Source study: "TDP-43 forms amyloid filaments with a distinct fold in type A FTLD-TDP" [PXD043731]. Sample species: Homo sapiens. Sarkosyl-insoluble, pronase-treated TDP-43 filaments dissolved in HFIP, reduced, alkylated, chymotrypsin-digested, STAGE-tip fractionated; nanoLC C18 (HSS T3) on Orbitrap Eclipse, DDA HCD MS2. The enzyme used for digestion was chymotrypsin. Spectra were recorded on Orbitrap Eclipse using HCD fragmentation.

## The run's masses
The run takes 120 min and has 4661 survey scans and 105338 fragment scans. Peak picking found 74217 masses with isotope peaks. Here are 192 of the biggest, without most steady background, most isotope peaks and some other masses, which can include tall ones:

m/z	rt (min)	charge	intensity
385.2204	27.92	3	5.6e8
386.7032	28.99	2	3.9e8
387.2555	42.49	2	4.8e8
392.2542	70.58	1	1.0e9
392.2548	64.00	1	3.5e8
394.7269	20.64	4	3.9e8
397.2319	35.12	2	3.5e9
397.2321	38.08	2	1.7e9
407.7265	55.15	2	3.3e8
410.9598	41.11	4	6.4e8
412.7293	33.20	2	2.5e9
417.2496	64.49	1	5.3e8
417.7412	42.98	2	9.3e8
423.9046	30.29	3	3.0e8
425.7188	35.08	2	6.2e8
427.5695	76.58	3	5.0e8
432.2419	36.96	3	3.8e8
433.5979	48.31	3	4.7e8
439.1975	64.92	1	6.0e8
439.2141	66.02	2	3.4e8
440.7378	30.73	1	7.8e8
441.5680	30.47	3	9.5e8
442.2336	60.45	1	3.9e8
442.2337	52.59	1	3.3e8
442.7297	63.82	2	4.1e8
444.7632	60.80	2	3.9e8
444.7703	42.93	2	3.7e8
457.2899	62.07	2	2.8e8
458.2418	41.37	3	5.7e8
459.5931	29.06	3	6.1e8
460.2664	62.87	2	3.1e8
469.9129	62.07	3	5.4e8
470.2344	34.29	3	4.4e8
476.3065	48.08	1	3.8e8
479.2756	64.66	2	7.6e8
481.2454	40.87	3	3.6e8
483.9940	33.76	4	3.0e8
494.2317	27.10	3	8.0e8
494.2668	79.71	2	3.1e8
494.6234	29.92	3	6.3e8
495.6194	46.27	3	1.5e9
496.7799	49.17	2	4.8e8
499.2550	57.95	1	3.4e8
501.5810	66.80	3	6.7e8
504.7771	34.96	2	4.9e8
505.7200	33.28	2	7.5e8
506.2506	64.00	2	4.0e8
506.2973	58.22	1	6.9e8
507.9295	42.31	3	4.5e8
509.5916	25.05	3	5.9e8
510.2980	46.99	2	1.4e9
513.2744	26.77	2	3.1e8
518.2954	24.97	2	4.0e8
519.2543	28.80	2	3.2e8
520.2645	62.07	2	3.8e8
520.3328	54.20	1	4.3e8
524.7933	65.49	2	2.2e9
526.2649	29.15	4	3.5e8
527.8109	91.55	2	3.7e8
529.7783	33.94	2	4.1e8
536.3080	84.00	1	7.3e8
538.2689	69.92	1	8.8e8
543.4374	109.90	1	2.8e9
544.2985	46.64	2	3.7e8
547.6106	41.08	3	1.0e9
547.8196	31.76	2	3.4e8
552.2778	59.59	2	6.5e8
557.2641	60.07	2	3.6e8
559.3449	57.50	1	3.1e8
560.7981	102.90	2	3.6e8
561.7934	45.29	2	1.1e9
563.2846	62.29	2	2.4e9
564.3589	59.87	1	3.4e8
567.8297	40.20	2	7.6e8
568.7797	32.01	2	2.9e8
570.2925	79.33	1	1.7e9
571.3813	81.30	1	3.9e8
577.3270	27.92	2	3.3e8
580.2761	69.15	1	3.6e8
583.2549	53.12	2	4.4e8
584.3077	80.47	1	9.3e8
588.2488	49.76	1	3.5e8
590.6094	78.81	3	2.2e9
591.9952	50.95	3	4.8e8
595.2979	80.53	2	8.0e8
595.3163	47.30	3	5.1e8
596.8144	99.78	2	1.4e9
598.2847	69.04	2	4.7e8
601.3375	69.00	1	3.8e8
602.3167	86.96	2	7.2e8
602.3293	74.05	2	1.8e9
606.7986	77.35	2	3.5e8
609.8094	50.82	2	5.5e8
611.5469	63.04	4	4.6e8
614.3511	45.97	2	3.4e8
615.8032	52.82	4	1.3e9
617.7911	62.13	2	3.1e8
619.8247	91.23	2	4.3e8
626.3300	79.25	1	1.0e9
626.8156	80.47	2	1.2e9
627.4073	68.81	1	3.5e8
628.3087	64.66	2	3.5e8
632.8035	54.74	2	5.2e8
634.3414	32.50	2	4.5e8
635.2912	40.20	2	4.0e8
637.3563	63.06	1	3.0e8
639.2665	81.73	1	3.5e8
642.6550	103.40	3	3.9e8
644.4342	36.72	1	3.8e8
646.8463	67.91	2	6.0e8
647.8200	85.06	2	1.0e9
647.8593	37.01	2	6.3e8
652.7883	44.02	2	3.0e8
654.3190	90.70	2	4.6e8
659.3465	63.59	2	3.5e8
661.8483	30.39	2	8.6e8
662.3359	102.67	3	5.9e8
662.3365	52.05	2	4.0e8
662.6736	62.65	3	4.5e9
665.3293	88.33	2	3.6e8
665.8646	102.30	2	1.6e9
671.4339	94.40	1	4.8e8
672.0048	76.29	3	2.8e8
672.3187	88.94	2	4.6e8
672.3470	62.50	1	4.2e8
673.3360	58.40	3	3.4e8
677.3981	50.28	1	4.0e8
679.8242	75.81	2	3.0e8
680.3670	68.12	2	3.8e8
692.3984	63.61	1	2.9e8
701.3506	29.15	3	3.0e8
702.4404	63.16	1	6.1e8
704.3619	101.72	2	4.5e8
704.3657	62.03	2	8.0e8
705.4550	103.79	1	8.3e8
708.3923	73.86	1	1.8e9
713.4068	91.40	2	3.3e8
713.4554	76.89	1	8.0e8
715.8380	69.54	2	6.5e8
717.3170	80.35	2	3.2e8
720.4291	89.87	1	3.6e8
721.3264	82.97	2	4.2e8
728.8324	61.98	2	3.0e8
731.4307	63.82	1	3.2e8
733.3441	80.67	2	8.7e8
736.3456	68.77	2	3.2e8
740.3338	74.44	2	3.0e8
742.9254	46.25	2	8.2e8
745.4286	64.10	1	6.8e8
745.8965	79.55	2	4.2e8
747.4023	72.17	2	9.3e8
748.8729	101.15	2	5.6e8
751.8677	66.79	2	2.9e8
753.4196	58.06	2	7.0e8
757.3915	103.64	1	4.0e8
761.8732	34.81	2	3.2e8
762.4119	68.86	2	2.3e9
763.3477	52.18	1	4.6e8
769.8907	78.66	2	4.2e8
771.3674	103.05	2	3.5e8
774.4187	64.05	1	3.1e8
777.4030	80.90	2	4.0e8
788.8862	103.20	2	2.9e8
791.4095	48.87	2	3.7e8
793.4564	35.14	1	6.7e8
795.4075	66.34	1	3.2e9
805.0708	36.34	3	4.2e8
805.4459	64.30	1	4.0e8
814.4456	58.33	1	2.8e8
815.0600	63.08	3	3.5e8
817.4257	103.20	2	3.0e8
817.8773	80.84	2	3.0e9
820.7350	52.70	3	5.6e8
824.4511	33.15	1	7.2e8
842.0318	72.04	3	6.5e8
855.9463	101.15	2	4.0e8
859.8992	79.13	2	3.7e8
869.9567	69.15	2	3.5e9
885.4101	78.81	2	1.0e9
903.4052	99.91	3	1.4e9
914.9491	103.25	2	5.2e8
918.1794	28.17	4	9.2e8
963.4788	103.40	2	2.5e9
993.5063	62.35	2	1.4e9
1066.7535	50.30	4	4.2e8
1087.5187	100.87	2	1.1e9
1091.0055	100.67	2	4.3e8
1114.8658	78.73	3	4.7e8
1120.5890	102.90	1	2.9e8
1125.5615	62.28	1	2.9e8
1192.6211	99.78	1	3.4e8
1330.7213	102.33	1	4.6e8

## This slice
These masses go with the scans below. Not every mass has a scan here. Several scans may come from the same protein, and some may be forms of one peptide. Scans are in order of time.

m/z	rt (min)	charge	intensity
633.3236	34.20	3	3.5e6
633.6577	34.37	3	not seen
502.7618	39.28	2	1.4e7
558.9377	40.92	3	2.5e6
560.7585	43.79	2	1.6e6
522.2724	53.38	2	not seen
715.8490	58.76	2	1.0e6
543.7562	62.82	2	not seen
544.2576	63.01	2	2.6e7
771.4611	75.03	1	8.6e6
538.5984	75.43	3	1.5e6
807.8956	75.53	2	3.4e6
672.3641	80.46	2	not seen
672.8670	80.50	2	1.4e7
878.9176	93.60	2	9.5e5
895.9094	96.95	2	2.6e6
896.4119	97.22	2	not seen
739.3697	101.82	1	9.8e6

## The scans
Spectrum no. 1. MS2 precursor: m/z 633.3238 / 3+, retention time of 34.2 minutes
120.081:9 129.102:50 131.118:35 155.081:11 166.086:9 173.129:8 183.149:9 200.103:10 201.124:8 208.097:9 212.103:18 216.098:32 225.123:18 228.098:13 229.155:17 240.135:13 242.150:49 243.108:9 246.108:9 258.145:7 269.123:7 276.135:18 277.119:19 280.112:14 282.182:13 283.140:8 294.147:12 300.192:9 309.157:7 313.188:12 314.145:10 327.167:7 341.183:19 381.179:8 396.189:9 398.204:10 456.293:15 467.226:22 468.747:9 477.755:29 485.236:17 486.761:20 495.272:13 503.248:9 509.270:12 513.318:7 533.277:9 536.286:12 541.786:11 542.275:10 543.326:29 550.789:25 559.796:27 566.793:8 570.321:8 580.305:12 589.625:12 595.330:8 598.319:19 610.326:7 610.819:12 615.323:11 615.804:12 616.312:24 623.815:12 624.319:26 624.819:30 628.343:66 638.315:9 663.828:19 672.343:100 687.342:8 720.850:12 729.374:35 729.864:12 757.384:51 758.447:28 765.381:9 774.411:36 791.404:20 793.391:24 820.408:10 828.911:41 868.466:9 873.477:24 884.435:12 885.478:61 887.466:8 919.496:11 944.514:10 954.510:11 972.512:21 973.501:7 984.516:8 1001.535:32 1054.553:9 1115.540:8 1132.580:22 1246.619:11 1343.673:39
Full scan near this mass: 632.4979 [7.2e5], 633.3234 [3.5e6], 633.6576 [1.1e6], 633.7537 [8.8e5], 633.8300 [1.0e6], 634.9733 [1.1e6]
Rank 1: LQAGANPNMQDSKGRTPL
P(correct): 0.99
Peak assignments: internal-AGA (200.103); b2-NH3+ (225.123); y2+ (229.155); b2+ (242.150); internal-GAN (243.108); internal-ANP (283.140); b3+ (313.188); internal-AGAN (314.145); y5+ (543.326); y10++ (566.793); y11++ (623.815); y12-NH3++ (663.828); y12++ (672.343); y13-NH3++ (720.850); y7+ (758.447); y15++ (793.391); y16++ (828.911); y8+ (873.477); y17-NH3++ (884.435); y9-NH3+ (984.516); y9+ (1001.535); y10-NH3+ (1115.540); y10+ (1132.580); y11+ (1246.619); y12+ (1343.673)

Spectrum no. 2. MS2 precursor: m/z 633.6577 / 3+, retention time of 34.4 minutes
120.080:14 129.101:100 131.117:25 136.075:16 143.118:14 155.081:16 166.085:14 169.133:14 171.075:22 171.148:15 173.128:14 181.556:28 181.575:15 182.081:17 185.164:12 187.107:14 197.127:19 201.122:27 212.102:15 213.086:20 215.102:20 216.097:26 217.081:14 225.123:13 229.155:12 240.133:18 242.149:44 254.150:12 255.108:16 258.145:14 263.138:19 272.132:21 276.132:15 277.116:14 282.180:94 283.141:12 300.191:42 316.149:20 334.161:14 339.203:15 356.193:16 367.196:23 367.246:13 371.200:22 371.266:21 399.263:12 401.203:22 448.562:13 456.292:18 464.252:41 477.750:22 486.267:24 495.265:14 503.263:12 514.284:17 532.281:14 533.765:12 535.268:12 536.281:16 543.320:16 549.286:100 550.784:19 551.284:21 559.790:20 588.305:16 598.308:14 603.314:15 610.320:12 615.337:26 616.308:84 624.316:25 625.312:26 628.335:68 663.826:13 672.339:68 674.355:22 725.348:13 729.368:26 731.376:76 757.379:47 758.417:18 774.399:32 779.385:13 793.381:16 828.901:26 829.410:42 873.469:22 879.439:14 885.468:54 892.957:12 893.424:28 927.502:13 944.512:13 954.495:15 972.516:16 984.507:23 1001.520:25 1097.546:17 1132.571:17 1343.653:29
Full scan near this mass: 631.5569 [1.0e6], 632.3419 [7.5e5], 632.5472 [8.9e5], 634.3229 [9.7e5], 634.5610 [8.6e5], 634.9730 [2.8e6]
Rank 1: LQAGANPNMQDSKGRTPL at M+1
P(correct): 0.90
Peak assignments: b2-NH3+ (225.123); y2+ (229.155); b2+ (242.149); y5+ (543.320); y12-NH3++ (663.826); y12++ (672.339); y13++ (729.368); y15++ (793.381); y16++ (828.901); y16++ 13C (829.410); y8+ (873.469); y17++ (892.957); y9-NH3+ (984.507); y9+ (1001.520); y10+ (1132.571); y12+ (1343.653)

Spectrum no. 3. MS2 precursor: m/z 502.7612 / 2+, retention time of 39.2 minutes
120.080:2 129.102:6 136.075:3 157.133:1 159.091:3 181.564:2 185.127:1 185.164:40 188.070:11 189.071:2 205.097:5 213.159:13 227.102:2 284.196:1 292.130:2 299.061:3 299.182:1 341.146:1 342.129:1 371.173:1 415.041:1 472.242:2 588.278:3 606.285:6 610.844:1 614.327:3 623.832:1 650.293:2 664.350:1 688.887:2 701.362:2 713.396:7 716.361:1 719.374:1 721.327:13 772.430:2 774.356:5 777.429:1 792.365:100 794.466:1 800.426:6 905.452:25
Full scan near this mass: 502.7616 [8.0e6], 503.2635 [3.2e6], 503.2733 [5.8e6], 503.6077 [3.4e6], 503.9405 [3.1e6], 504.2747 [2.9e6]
Rank 1: VLAARSDSW
P(correct): 0.99
Peak assignments: internal-LA-CO (157.133); Imm-W (159.091); internal-LA (185.127); a2+ (185.164); y1+ (205.097); b2+ (213.159); b3+ (284.196); y2+ (292.130); internal-AAR (299.182); y5+ (650.293); b7+ (713.396); y6+ (721.327); a8+ (772.430); y7-H2O+ (774.356); y7+ (792.365); b8+ (800.426); y8+ (905.452)

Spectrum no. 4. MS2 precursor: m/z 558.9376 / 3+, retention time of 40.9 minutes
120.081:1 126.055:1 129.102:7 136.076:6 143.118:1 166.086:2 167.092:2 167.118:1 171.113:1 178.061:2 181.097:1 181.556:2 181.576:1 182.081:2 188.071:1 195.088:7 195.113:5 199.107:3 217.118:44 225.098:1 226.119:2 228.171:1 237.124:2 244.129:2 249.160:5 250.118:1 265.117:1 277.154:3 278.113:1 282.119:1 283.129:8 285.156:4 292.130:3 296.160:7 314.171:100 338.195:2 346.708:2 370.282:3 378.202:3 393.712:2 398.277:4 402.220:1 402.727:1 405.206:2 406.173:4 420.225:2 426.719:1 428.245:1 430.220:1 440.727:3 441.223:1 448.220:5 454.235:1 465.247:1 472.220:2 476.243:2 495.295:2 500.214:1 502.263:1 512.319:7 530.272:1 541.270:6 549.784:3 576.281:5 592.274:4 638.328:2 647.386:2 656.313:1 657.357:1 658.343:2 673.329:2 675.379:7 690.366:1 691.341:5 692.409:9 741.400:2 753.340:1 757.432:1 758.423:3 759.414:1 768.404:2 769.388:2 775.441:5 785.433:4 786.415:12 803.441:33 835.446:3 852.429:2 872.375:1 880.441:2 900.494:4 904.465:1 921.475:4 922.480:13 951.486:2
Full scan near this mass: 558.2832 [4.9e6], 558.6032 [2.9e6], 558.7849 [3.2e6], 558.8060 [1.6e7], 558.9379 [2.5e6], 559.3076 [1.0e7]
Rank 1: VSHKADVDMVDKSGW at M+1
P(correct): 0.70
Alternative assignments: something unlisted 0.30
Peak assignments: b8++ (426.719); y5+ (592.274); b6+ (638.328); y6-H2O+ (673.329); y6+ (691.341); b8+ (852.429)

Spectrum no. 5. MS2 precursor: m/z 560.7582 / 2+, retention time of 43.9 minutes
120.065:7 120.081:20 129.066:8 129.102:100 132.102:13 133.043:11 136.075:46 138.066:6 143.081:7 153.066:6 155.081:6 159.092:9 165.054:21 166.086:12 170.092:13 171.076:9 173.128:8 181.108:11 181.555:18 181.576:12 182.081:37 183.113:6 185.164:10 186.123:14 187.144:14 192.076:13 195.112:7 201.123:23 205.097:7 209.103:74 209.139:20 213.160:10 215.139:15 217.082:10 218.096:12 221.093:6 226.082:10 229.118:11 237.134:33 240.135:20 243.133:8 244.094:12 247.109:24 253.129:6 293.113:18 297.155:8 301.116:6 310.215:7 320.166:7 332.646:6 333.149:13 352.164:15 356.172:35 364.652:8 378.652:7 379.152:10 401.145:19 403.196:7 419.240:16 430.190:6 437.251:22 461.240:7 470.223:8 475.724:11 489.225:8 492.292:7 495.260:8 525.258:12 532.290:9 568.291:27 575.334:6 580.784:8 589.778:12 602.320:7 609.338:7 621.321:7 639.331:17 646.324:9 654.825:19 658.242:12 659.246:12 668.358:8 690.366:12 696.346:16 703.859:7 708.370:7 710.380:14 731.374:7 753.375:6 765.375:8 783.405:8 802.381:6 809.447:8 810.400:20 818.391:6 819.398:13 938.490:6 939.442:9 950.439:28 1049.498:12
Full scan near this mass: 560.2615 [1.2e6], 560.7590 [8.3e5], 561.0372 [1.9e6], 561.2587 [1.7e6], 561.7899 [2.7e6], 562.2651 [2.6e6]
Rank 1: HVSIMAGNEY
P(correct): 0.99
Peak assignments: Imm-Y (136.075); y1+ (182.081); a2+ (209.139); b2+ (237.134); y2-H2O+ (293.113); internal-GNE (301.116); b6++ (320.166); b4-H2O+ (419.240); b4+ (437.251); b9++ (470.223); b5+ (568.291); b6-H2O+ (621.321); b6+ (639.331); a7+ (668.358); b7+ (696.346); b8+ (810.400); b9+ (939.442)
Likely also present: DMKTHQEVTSSRLF [z=3] - y1+ (166.086); y5+ (609.338); y6+ (710.380); y7+ (809.447); y8+ (938.490)

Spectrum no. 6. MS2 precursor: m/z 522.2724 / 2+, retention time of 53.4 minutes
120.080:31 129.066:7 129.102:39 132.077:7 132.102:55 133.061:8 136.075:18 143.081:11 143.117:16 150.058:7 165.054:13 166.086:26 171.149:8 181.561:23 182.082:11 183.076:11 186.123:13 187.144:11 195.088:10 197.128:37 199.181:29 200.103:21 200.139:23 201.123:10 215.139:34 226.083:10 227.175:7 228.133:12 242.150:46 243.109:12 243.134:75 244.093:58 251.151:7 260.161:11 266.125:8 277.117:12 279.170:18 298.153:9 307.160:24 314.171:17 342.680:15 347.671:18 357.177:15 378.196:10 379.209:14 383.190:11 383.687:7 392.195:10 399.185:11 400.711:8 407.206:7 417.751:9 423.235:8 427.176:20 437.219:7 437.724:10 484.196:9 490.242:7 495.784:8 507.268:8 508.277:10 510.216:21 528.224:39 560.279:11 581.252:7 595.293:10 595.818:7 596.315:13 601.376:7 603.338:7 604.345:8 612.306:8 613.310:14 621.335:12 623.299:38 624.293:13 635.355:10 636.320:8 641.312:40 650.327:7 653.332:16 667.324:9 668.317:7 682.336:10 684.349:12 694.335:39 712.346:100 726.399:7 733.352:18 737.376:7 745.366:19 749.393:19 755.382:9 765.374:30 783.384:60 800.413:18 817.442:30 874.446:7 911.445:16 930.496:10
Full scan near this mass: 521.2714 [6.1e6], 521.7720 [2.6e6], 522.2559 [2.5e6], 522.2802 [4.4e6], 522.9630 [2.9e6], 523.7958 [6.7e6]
Rank 1: TGMHTIAAQL at M+1
P(correct): 0.99
Peak assignments: y1+ (132.102); y2-H2O+ (242.150); y2-NH3+ (243.134); y2+ (260.161); y3-NH3+ (314.171); b7-H2O++ (347.671); b8-H2O++ (383.190); b8++ (392.195); a4+ (399.185); internal-HTIA (423.235); b4+ (427.176); b5-H2O+ (510.216); b5+ (528.224); a6+ (613.310); b6-H2O+ (623.299); b6+ (641.312); a7+ (684.349); b7-H2O+ (694.335); b7+ (712.346); b8-H2O+ (765.374); b8+ (783.384); b9+ (911.445)

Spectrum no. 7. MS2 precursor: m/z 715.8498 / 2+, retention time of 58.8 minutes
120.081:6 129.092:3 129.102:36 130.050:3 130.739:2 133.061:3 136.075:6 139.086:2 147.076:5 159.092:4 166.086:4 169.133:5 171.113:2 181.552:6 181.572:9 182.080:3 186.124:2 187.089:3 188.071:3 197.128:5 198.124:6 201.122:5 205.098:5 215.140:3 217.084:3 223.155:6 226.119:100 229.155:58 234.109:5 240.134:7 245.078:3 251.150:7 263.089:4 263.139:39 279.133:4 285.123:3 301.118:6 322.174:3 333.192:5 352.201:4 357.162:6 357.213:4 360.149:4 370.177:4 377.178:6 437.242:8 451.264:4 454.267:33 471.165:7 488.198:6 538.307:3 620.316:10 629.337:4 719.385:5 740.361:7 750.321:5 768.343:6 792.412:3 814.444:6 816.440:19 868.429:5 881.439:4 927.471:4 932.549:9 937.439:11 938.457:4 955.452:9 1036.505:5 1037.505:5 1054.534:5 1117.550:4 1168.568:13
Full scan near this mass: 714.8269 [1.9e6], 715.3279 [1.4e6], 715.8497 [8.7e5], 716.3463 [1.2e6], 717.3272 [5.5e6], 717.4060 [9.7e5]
Rank 1: HITVSSDQSVNPF
P(correct): 0.99
Peak assignments: Imm-F (120.081); y1+ (166.086); a2+ (223.155); b2+ (251.150); y2+ (263.139); b3+ (352.201); y3-NH3+ (360.149); y3+ (377.178); b4+ (451.264); b5+ (538.307); b7+ (740.361); b8+ (868.429); b9-H2O+ (937.439); b9+ (955.452); b10-H2O+ (1036.505); b10-NH3+ (1037.505); b10+ (1054.534); b11+ (1168.568)

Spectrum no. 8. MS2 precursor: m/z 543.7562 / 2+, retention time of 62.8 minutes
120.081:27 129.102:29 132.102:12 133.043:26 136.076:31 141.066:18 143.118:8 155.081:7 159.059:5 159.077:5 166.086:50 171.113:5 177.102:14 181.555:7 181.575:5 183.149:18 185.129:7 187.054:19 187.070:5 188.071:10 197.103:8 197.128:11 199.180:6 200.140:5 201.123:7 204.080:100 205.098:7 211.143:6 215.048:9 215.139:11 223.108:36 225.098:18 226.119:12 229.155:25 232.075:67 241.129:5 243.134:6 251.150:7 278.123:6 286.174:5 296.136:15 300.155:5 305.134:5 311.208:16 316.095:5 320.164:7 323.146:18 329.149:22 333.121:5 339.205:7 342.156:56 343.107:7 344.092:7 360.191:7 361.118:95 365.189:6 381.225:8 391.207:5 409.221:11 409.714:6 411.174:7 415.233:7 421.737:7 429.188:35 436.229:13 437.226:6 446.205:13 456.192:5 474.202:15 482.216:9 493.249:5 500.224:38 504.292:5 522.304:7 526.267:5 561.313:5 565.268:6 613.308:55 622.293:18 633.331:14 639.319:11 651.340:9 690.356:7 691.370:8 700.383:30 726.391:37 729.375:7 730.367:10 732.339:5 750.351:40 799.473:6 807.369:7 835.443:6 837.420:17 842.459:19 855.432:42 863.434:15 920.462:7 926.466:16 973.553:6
Rank 1: C(+57.02)AEIIASHW
P(correct): 0.99
Peak assignments: a1+ (133.043); internal-AS-H2O (141.066); internal-AS (159.077); internal-IA (185.129); internal-SH-CO (197.103); a2+ (204.080); y1+ (205.098); internal-EI-CO (215.139); internal-SH (225.098); b2+ (232.075); internal-EI (243.134); internal-ASH-H2O (278.123); internal-ASH (296.136); a3+ (333.121); y2+ (342.156); b3-H2O+ (343.107); b3+ (361.118); internal-IASH (409.221); y3-H2O+ (411.174); y3+ (429.188); a4+ (446.205); b4-H2O+ (456.192); b4+ (474.202); y4-H2O+ (482.216); y4+ (500.224); y5+ (613.308); y6+ (726.391); y7-H2O+ (837.420); y7+ (855.432); y8+ (926.466)

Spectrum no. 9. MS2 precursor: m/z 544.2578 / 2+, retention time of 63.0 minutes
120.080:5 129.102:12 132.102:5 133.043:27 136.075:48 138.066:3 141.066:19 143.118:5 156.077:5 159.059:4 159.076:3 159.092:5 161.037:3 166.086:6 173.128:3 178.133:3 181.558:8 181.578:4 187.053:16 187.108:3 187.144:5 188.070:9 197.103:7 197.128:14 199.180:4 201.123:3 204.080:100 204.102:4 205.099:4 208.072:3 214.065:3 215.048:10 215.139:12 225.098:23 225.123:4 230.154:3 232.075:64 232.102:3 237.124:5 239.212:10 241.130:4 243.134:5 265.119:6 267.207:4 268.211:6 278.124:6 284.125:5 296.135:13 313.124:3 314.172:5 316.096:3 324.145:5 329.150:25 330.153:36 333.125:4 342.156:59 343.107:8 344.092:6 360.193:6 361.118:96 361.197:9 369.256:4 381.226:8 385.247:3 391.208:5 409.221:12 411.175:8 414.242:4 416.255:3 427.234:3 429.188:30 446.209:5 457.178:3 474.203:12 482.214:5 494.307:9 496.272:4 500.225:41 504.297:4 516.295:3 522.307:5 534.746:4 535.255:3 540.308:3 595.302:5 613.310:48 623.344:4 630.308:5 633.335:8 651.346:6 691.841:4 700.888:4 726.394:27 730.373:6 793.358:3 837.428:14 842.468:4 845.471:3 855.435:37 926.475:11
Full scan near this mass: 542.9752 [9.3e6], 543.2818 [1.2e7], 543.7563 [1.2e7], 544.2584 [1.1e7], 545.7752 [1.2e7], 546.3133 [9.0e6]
Rank 1: C(+57.02)AEIIASHW at M+1
P(correct): 0.99
Peak assignments: a1+ (133.043); internal-AS-H2O (141.066); internal-AS (159.076); Imm-W (159.092); internal-SH-CO (197.103); a2+ (204.080); y1+ (205.099); b2-H2O+ (214.065); internal-EI-CO (215.139); internal-SH (225.098); internal-EI-H2O (225.123); b2+ (232.075); internal-EI (243.134); internal-ASH-H2O (278.124); internal-ASH (296.135); internal-AEI (314.172); y2-H2O+ (324.145); a3+ (333.125); y2+ (342.156); b3-H2O+ (343.107); b3+ (361.118); internal-IIAS (385.247); internal-IASH (409.221); y3-H2O+ (411.175); y3+ (429.188); a4+ (446.209); b4+ (474.203); y4-H2O+ (482.214); y4+ (500.225); parent-H2O++ (534.746); y5-H2O+ (595.302); y5+ (613.310); y6+ (726.394); y7-H2O+ (837.428); y7+ (855.435); y8+ (926.475)

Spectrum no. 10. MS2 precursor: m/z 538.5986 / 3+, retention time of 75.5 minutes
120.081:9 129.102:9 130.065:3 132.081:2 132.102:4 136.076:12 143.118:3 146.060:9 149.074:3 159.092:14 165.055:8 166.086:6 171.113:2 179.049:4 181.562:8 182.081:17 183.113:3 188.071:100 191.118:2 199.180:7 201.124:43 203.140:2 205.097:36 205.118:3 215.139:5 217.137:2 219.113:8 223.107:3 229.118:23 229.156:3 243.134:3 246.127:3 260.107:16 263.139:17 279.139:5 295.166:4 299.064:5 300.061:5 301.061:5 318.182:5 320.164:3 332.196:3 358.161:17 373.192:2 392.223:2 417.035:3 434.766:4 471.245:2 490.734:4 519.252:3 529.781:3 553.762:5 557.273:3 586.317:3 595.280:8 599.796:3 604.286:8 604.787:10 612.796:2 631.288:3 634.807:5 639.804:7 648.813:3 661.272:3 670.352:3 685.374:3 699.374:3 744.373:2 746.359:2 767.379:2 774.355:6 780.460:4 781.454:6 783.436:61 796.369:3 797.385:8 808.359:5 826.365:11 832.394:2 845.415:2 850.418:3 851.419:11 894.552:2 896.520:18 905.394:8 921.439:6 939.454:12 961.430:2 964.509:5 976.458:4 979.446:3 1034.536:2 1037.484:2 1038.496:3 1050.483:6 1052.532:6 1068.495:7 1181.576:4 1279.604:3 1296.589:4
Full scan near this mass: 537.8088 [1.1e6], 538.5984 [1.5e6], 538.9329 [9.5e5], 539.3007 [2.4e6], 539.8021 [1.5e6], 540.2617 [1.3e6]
Rank 1: DLELKDHEGSTALW
P(correct): 0.99
Peak assignments: Imm-W (159.092); a2+ (201.124); y1+ (205.097); b2+ (229.118); y2+ (318.182); b3+ (358.161); b4+ (471.245); b8++ (490.734); b9++ (519.252); b10-H2O++ (553.762); b11-H2O++ (604.286); b11-H2O++ 13C (604.787); b12-H2O++ (639.804); b12++ (648.813); b7+ (851.419); b9+ (1037.484); b9+ 13C (1038.496); b12-NH3+ (1279.604); b12+ (1296.589)

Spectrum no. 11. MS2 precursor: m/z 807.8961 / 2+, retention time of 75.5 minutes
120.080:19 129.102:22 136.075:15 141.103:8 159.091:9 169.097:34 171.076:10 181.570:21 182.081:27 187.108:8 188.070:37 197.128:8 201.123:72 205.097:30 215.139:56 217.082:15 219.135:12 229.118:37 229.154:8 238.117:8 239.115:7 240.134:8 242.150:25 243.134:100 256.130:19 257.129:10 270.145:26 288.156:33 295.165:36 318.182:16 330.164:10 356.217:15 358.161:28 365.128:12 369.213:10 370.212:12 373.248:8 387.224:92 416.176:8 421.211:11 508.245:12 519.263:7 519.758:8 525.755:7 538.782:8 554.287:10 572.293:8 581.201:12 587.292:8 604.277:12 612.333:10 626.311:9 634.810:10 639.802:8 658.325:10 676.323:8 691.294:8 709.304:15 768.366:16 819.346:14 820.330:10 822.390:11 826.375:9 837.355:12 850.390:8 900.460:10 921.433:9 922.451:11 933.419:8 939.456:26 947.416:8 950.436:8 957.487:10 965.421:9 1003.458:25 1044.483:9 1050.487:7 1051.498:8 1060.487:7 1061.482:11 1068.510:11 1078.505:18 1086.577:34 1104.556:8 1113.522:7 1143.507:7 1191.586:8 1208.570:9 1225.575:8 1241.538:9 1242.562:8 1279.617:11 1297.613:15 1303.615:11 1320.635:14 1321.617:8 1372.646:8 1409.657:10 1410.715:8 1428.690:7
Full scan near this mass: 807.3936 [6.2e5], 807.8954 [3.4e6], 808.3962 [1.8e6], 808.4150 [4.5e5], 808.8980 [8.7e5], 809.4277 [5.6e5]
Rank 1: LEIQQKC(+57.02)GFSELY
P(correct): 0.90
Peak assignments: Imm-F (120.080); Imm-Y (136.075); y1+ (182.081); a2+ (215.139); b2+ (243.134); y2+ (295.165); internal-SEL (330.164); b3+ (356.217); internal-C(+57.02)GF (365.128); b10-H2O++ (587.292); b5+ (612.333); b7+ (900.460); b8-H2O+ (939.456); b8+ (957.487); y8+ (1003.458); b9+ (1104.556); y9-H2O+ (1113.522); b10+ (1191.586); y10-NH3+ (1242.562); b11-NH3+ (1303.615); b11+ (1320.635); y11+ (1372.646)

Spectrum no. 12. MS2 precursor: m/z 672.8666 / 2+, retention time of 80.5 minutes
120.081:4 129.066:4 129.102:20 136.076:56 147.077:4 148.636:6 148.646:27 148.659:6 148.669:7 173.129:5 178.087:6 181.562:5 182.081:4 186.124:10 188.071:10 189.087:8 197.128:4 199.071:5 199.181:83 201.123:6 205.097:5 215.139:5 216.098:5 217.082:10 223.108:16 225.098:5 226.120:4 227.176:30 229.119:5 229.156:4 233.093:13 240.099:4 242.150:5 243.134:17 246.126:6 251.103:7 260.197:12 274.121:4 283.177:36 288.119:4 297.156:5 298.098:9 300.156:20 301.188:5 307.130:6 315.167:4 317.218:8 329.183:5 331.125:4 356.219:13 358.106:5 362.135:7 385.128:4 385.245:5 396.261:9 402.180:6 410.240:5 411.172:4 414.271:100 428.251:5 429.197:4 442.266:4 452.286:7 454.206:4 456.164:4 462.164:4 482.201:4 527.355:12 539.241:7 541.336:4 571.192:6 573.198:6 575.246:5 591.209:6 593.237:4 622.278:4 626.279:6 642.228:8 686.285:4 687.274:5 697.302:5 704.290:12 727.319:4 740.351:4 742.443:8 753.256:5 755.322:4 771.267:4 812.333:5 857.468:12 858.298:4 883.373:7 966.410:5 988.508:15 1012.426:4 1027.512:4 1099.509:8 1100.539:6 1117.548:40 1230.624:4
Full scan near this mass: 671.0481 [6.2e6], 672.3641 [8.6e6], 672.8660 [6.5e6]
Rank 1: LIEMDSQLPGKL at M+1
P(correct): 0.99
Peak assignments: a2+ (199.181); b2+ (227.176); y2+ (260.197); internal-PGK (283.177); y3+ (317.218); internal-SQL (329.183); internal-DSQ (331.125); b3+ (356.219); y4-H2O+ (396.261); y4+ (414.271); internal-MDSQ (462.164); y5+ (527.355); y7+ (742.443); y8+ (857.468); y9+ (988.508); b9+ (1027.512); y10-NH3+ (1100.539); y10+ (1117.548); y11+ (1230.624)

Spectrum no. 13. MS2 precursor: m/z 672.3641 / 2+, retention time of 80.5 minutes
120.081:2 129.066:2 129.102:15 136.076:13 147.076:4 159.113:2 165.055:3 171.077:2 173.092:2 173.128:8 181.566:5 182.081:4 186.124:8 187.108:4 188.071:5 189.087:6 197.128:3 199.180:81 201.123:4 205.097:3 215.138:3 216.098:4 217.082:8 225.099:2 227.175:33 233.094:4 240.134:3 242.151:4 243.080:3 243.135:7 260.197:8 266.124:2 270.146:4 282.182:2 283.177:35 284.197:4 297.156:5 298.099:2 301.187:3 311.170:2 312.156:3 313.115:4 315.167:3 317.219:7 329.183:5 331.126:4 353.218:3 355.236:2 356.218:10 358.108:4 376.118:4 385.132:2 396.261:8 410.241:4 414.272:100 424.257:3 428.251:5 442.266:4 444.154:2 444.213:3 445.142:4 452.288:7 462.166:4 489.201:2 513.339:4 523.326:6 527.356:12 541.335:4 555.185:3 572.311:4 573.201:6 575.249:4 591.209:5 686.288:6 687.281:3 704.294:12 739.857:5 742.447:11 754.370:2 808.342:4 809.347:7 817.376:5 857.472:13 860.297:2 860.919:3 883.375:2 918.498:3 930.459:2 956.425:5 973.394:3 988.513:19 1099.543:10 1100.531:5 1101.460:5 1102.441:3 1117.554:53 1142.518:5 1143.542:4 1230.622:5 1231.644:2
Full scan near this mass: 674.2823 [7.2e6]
Rank 1: LIEMDSQLPGKL
P(correct): 0.99
Peak assignments: internal-GK (186.124); a2+ (199.180); internal-IE-CO (215.138); internal-SQ (216.098); b2+ (227.175); internal-QL (242.151); internal-IE (243.135); y2+ (260.197); internal-PGK (283.177); internal-SQL-H2O (311.170); internal-DSQ-H2O (313.115); y3+ (317.219); internal-SQL (329.183); internal-DSQ (331.126); b3+ (356.218); internal-EMD-H2O (358.108); internal-EMD (376.118); y4-H2O+ (396.261); y4+ (414.272); internal-MDSQ (462.166); internal-IEMD (489.201); y5+ (527.356); y7+ (742.447); b7+ (817.376); y8+ (857.472); b8+ (930.459); y9+ (988.513); y10-H2O+ (1099.543); y10-NH3+ (1100.531); y10+ (1117.554)

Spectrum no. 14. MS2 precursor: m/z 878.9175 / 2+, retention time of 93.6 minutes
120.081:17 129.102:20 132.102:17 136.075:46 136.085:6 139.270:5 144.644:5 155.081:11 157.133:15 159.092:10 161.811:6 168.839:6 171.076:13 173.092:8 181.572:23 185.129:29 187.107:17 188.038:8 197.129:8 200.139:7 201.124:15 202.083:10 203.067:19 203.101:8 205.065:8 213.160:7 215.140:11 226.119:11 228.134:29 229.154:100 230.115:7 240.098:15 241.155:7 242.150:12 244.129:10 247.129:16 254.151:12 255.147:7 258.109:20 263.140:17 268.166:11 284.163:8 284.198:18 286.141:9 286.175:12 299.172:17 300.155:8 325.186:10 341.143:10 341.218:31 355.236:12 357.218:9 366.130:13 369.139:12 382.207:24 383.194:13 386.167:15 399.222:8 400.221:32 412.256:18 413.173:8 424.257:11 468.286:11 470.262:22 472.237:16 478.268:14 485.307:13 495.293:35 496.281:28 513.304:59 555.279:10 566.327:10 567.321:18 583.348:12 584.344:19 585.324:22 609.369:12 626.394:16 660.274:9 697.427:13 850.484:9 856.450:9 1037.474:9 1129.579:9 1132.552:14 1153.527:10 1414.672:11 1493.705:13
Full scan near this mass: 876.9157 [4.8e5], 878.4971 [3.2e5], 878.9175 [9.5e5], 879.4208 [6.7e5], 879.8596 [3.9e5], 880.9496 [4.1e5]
Rank 1: AIVADLYEQEQYSDL
P(correct): 0.99
Peak assignments: y1+ (132.102); Imm-Y (136.075); a2+ (157.133); b2+ (185.129); y2+ (247.129); b3+ (284.198); b4+ (355.236); b5+ (470.262); b6+ (583.348); b10+ (1132.552); b13-NH3+ (1493.705)

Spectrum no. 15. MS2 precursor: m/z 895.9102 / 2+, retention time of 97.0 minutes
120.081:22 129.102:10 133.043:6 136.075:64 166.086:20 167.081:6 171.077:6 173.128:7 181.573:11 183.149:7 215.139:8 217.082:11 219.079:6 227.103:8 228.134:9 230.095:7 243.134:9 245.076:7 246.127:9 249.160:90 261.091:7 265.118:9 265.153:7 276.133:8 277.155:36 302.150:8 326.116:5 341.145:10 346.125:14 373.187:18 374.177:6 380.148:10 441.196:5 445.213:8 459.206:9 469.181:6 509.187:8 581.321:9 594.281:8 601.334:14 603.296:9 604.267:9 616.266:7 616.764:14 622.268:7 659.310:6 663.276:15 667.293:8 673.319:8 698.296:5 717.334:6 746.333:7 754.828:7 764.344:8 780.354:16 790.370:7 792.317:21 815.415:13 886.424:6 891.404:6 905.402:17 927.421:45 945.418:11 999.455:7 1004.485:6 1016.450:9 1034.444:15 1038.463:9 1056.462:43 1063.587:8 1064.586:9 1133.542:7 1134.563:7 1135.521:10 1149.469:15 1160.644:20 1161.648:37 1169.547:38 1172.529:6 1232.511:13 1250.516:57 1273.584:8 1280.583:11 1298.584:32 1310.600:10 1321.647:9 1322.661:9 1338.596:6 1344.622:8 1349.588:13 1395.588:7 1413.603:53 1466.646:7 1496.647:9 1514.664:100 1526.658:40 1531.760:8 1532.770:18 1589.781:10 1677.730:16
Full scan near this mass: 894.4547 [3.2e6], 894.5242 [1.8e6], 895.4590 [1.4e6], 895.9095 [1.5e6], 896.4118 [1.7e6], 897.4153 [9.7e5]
Rank 1: IYTDELEFREDDVF
P(correct): 0.99
Peak assignments: Imm-F (120.081); Imm-Y (136.075); y1+ (166.086); internal-EL-CO (215.139); internal-TD (217.082); internal-EL (243.134); internal-DE (245.076); a2+ (249.160); internal-YT (265.118); y2+ (265.153); b2+ (277.155); internal-TDE (346.125); internal-YTD (380.148); internal-TDEL (459.206); internal-YTDE (509.187); b5-H2O+ (604.267); b5+ (622.268); y11-H2O++ (698.296); b6-H2O+ (717.334); b12-H2O++ (754.828); y6+ (780.354); y7+ (927.421); y8-H2O+ (1038.463); y8+ (1056.462); y9+ (1169.547); y10-H2O+ (1280.583); y10+ (1298.584); y11-H2O+ (1395.588); y11+ (1413.603); y12-H2O+ (1496.647); y12+ (1514.664); b12+ (1526.658); y13+ (1677.730)

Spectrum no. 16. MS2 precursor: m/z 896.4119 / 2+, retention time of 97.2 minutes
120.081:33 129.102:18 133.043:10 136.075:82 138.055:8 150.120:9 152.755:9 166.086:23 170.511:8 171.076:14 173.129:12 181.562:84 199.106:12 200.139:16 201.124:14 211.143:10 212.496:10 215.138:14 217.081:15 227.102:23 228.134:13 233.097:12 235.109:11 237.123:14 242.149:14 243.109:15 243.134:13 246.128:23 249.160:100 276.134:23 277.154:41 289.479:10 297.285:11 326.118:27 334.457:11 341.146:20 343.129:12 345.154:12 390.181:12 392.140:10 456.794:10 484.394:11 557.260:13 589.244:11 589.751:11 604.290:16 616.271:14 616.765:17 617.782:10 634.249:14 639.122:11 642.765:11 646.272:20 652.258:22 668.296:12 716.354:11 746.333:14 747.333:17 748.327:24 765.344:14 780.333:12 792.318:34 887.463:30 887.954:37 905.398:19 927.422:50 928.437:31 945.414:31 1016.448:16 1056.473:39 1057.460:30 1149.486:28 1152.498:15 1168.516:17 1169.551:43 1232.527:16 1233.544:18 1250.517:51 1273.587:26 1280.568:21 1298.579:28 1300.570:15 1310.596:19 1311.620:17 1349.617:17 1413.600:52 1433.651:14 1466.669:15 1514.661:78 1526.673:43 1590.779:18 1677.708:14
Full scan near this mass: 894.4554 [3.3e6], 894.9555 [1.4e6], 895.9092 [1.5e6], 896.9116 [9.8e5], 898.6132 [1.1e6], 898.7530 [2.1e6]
Rank 1: IYTDELEFREDDVF at M+1
P(correct): 0.99
Peak assignments: Imm-F (120.081); Imm-Y (136.075); y1+ (166.086); a2+ (249.160); b2+ (277.154); y7+ (927.422); y8+ (1056.473); y9-NH3+ (1152.498); y9+ (1169.551); y10-H2O+ (1280.568); y10+ (1298.579); y11+ (1413.600); y12+ (1514.661); b12+ (1526.673); y13+ (1677.708)

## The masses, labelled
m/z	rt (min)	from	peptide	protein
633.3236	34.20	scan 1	LQAGANPNMQDSKGRTPL	ANKFY1
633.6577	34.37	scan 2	LQAGANPNMQDSKGRTPL at M+1	ANKFY1
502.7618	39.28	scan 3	VLAARSDSW	ANKFY1
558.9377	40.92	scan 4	VSHKADVDMVDKSGW at M+1 (uncertain)	ANKFY1, if the peptide is right
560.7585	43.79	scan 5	HVSIMAGNEY	ANKFY1
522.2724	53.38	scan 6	TGMHTIAAQL at M+1	ANKFY1
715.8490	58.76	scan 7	HITVSSDQSVNPF	ANKFY1
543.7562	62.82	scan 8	C(+57.02)AEIIASHW	ANKFY1
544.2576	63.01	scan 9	C(+57.02)AEIIASHW at M+1	ANKFY1
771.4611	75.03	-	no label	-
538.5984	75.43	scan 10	DLELKDHEGSTALW	ANKFY1
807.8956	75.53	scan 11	LEIQQKC(+57.02)GFSELY	-
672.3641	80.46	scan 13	LIEMDSQLPGKL	ANKFY1
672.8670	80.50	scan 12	LIEMDSQLPGKL at M+1	ANKFY1
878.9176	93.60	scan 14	AIVADLYEQEQYSDL	ANKFY1
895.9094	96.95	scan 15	IYTDELEFREDDVF	ANKFY1
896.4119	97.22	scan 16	IYTDELEFREDDVF at M+1	ANKFY1
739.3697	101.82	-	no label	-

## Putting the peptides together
- Scans 1, 2, 3, 5, 6, 7, 8, 9, 10, 12, 13, 14, 15 and 16: 10 peptides of Rabankyrin-5 (ANKFY1, Q9P2R3). These scans cover residues 56-70, 85-93, 121-134, 186-194, 238-249, 354-381, 393-406, 411-423 and 599-608 of its 1169 residues. Scan 4 may belong here too.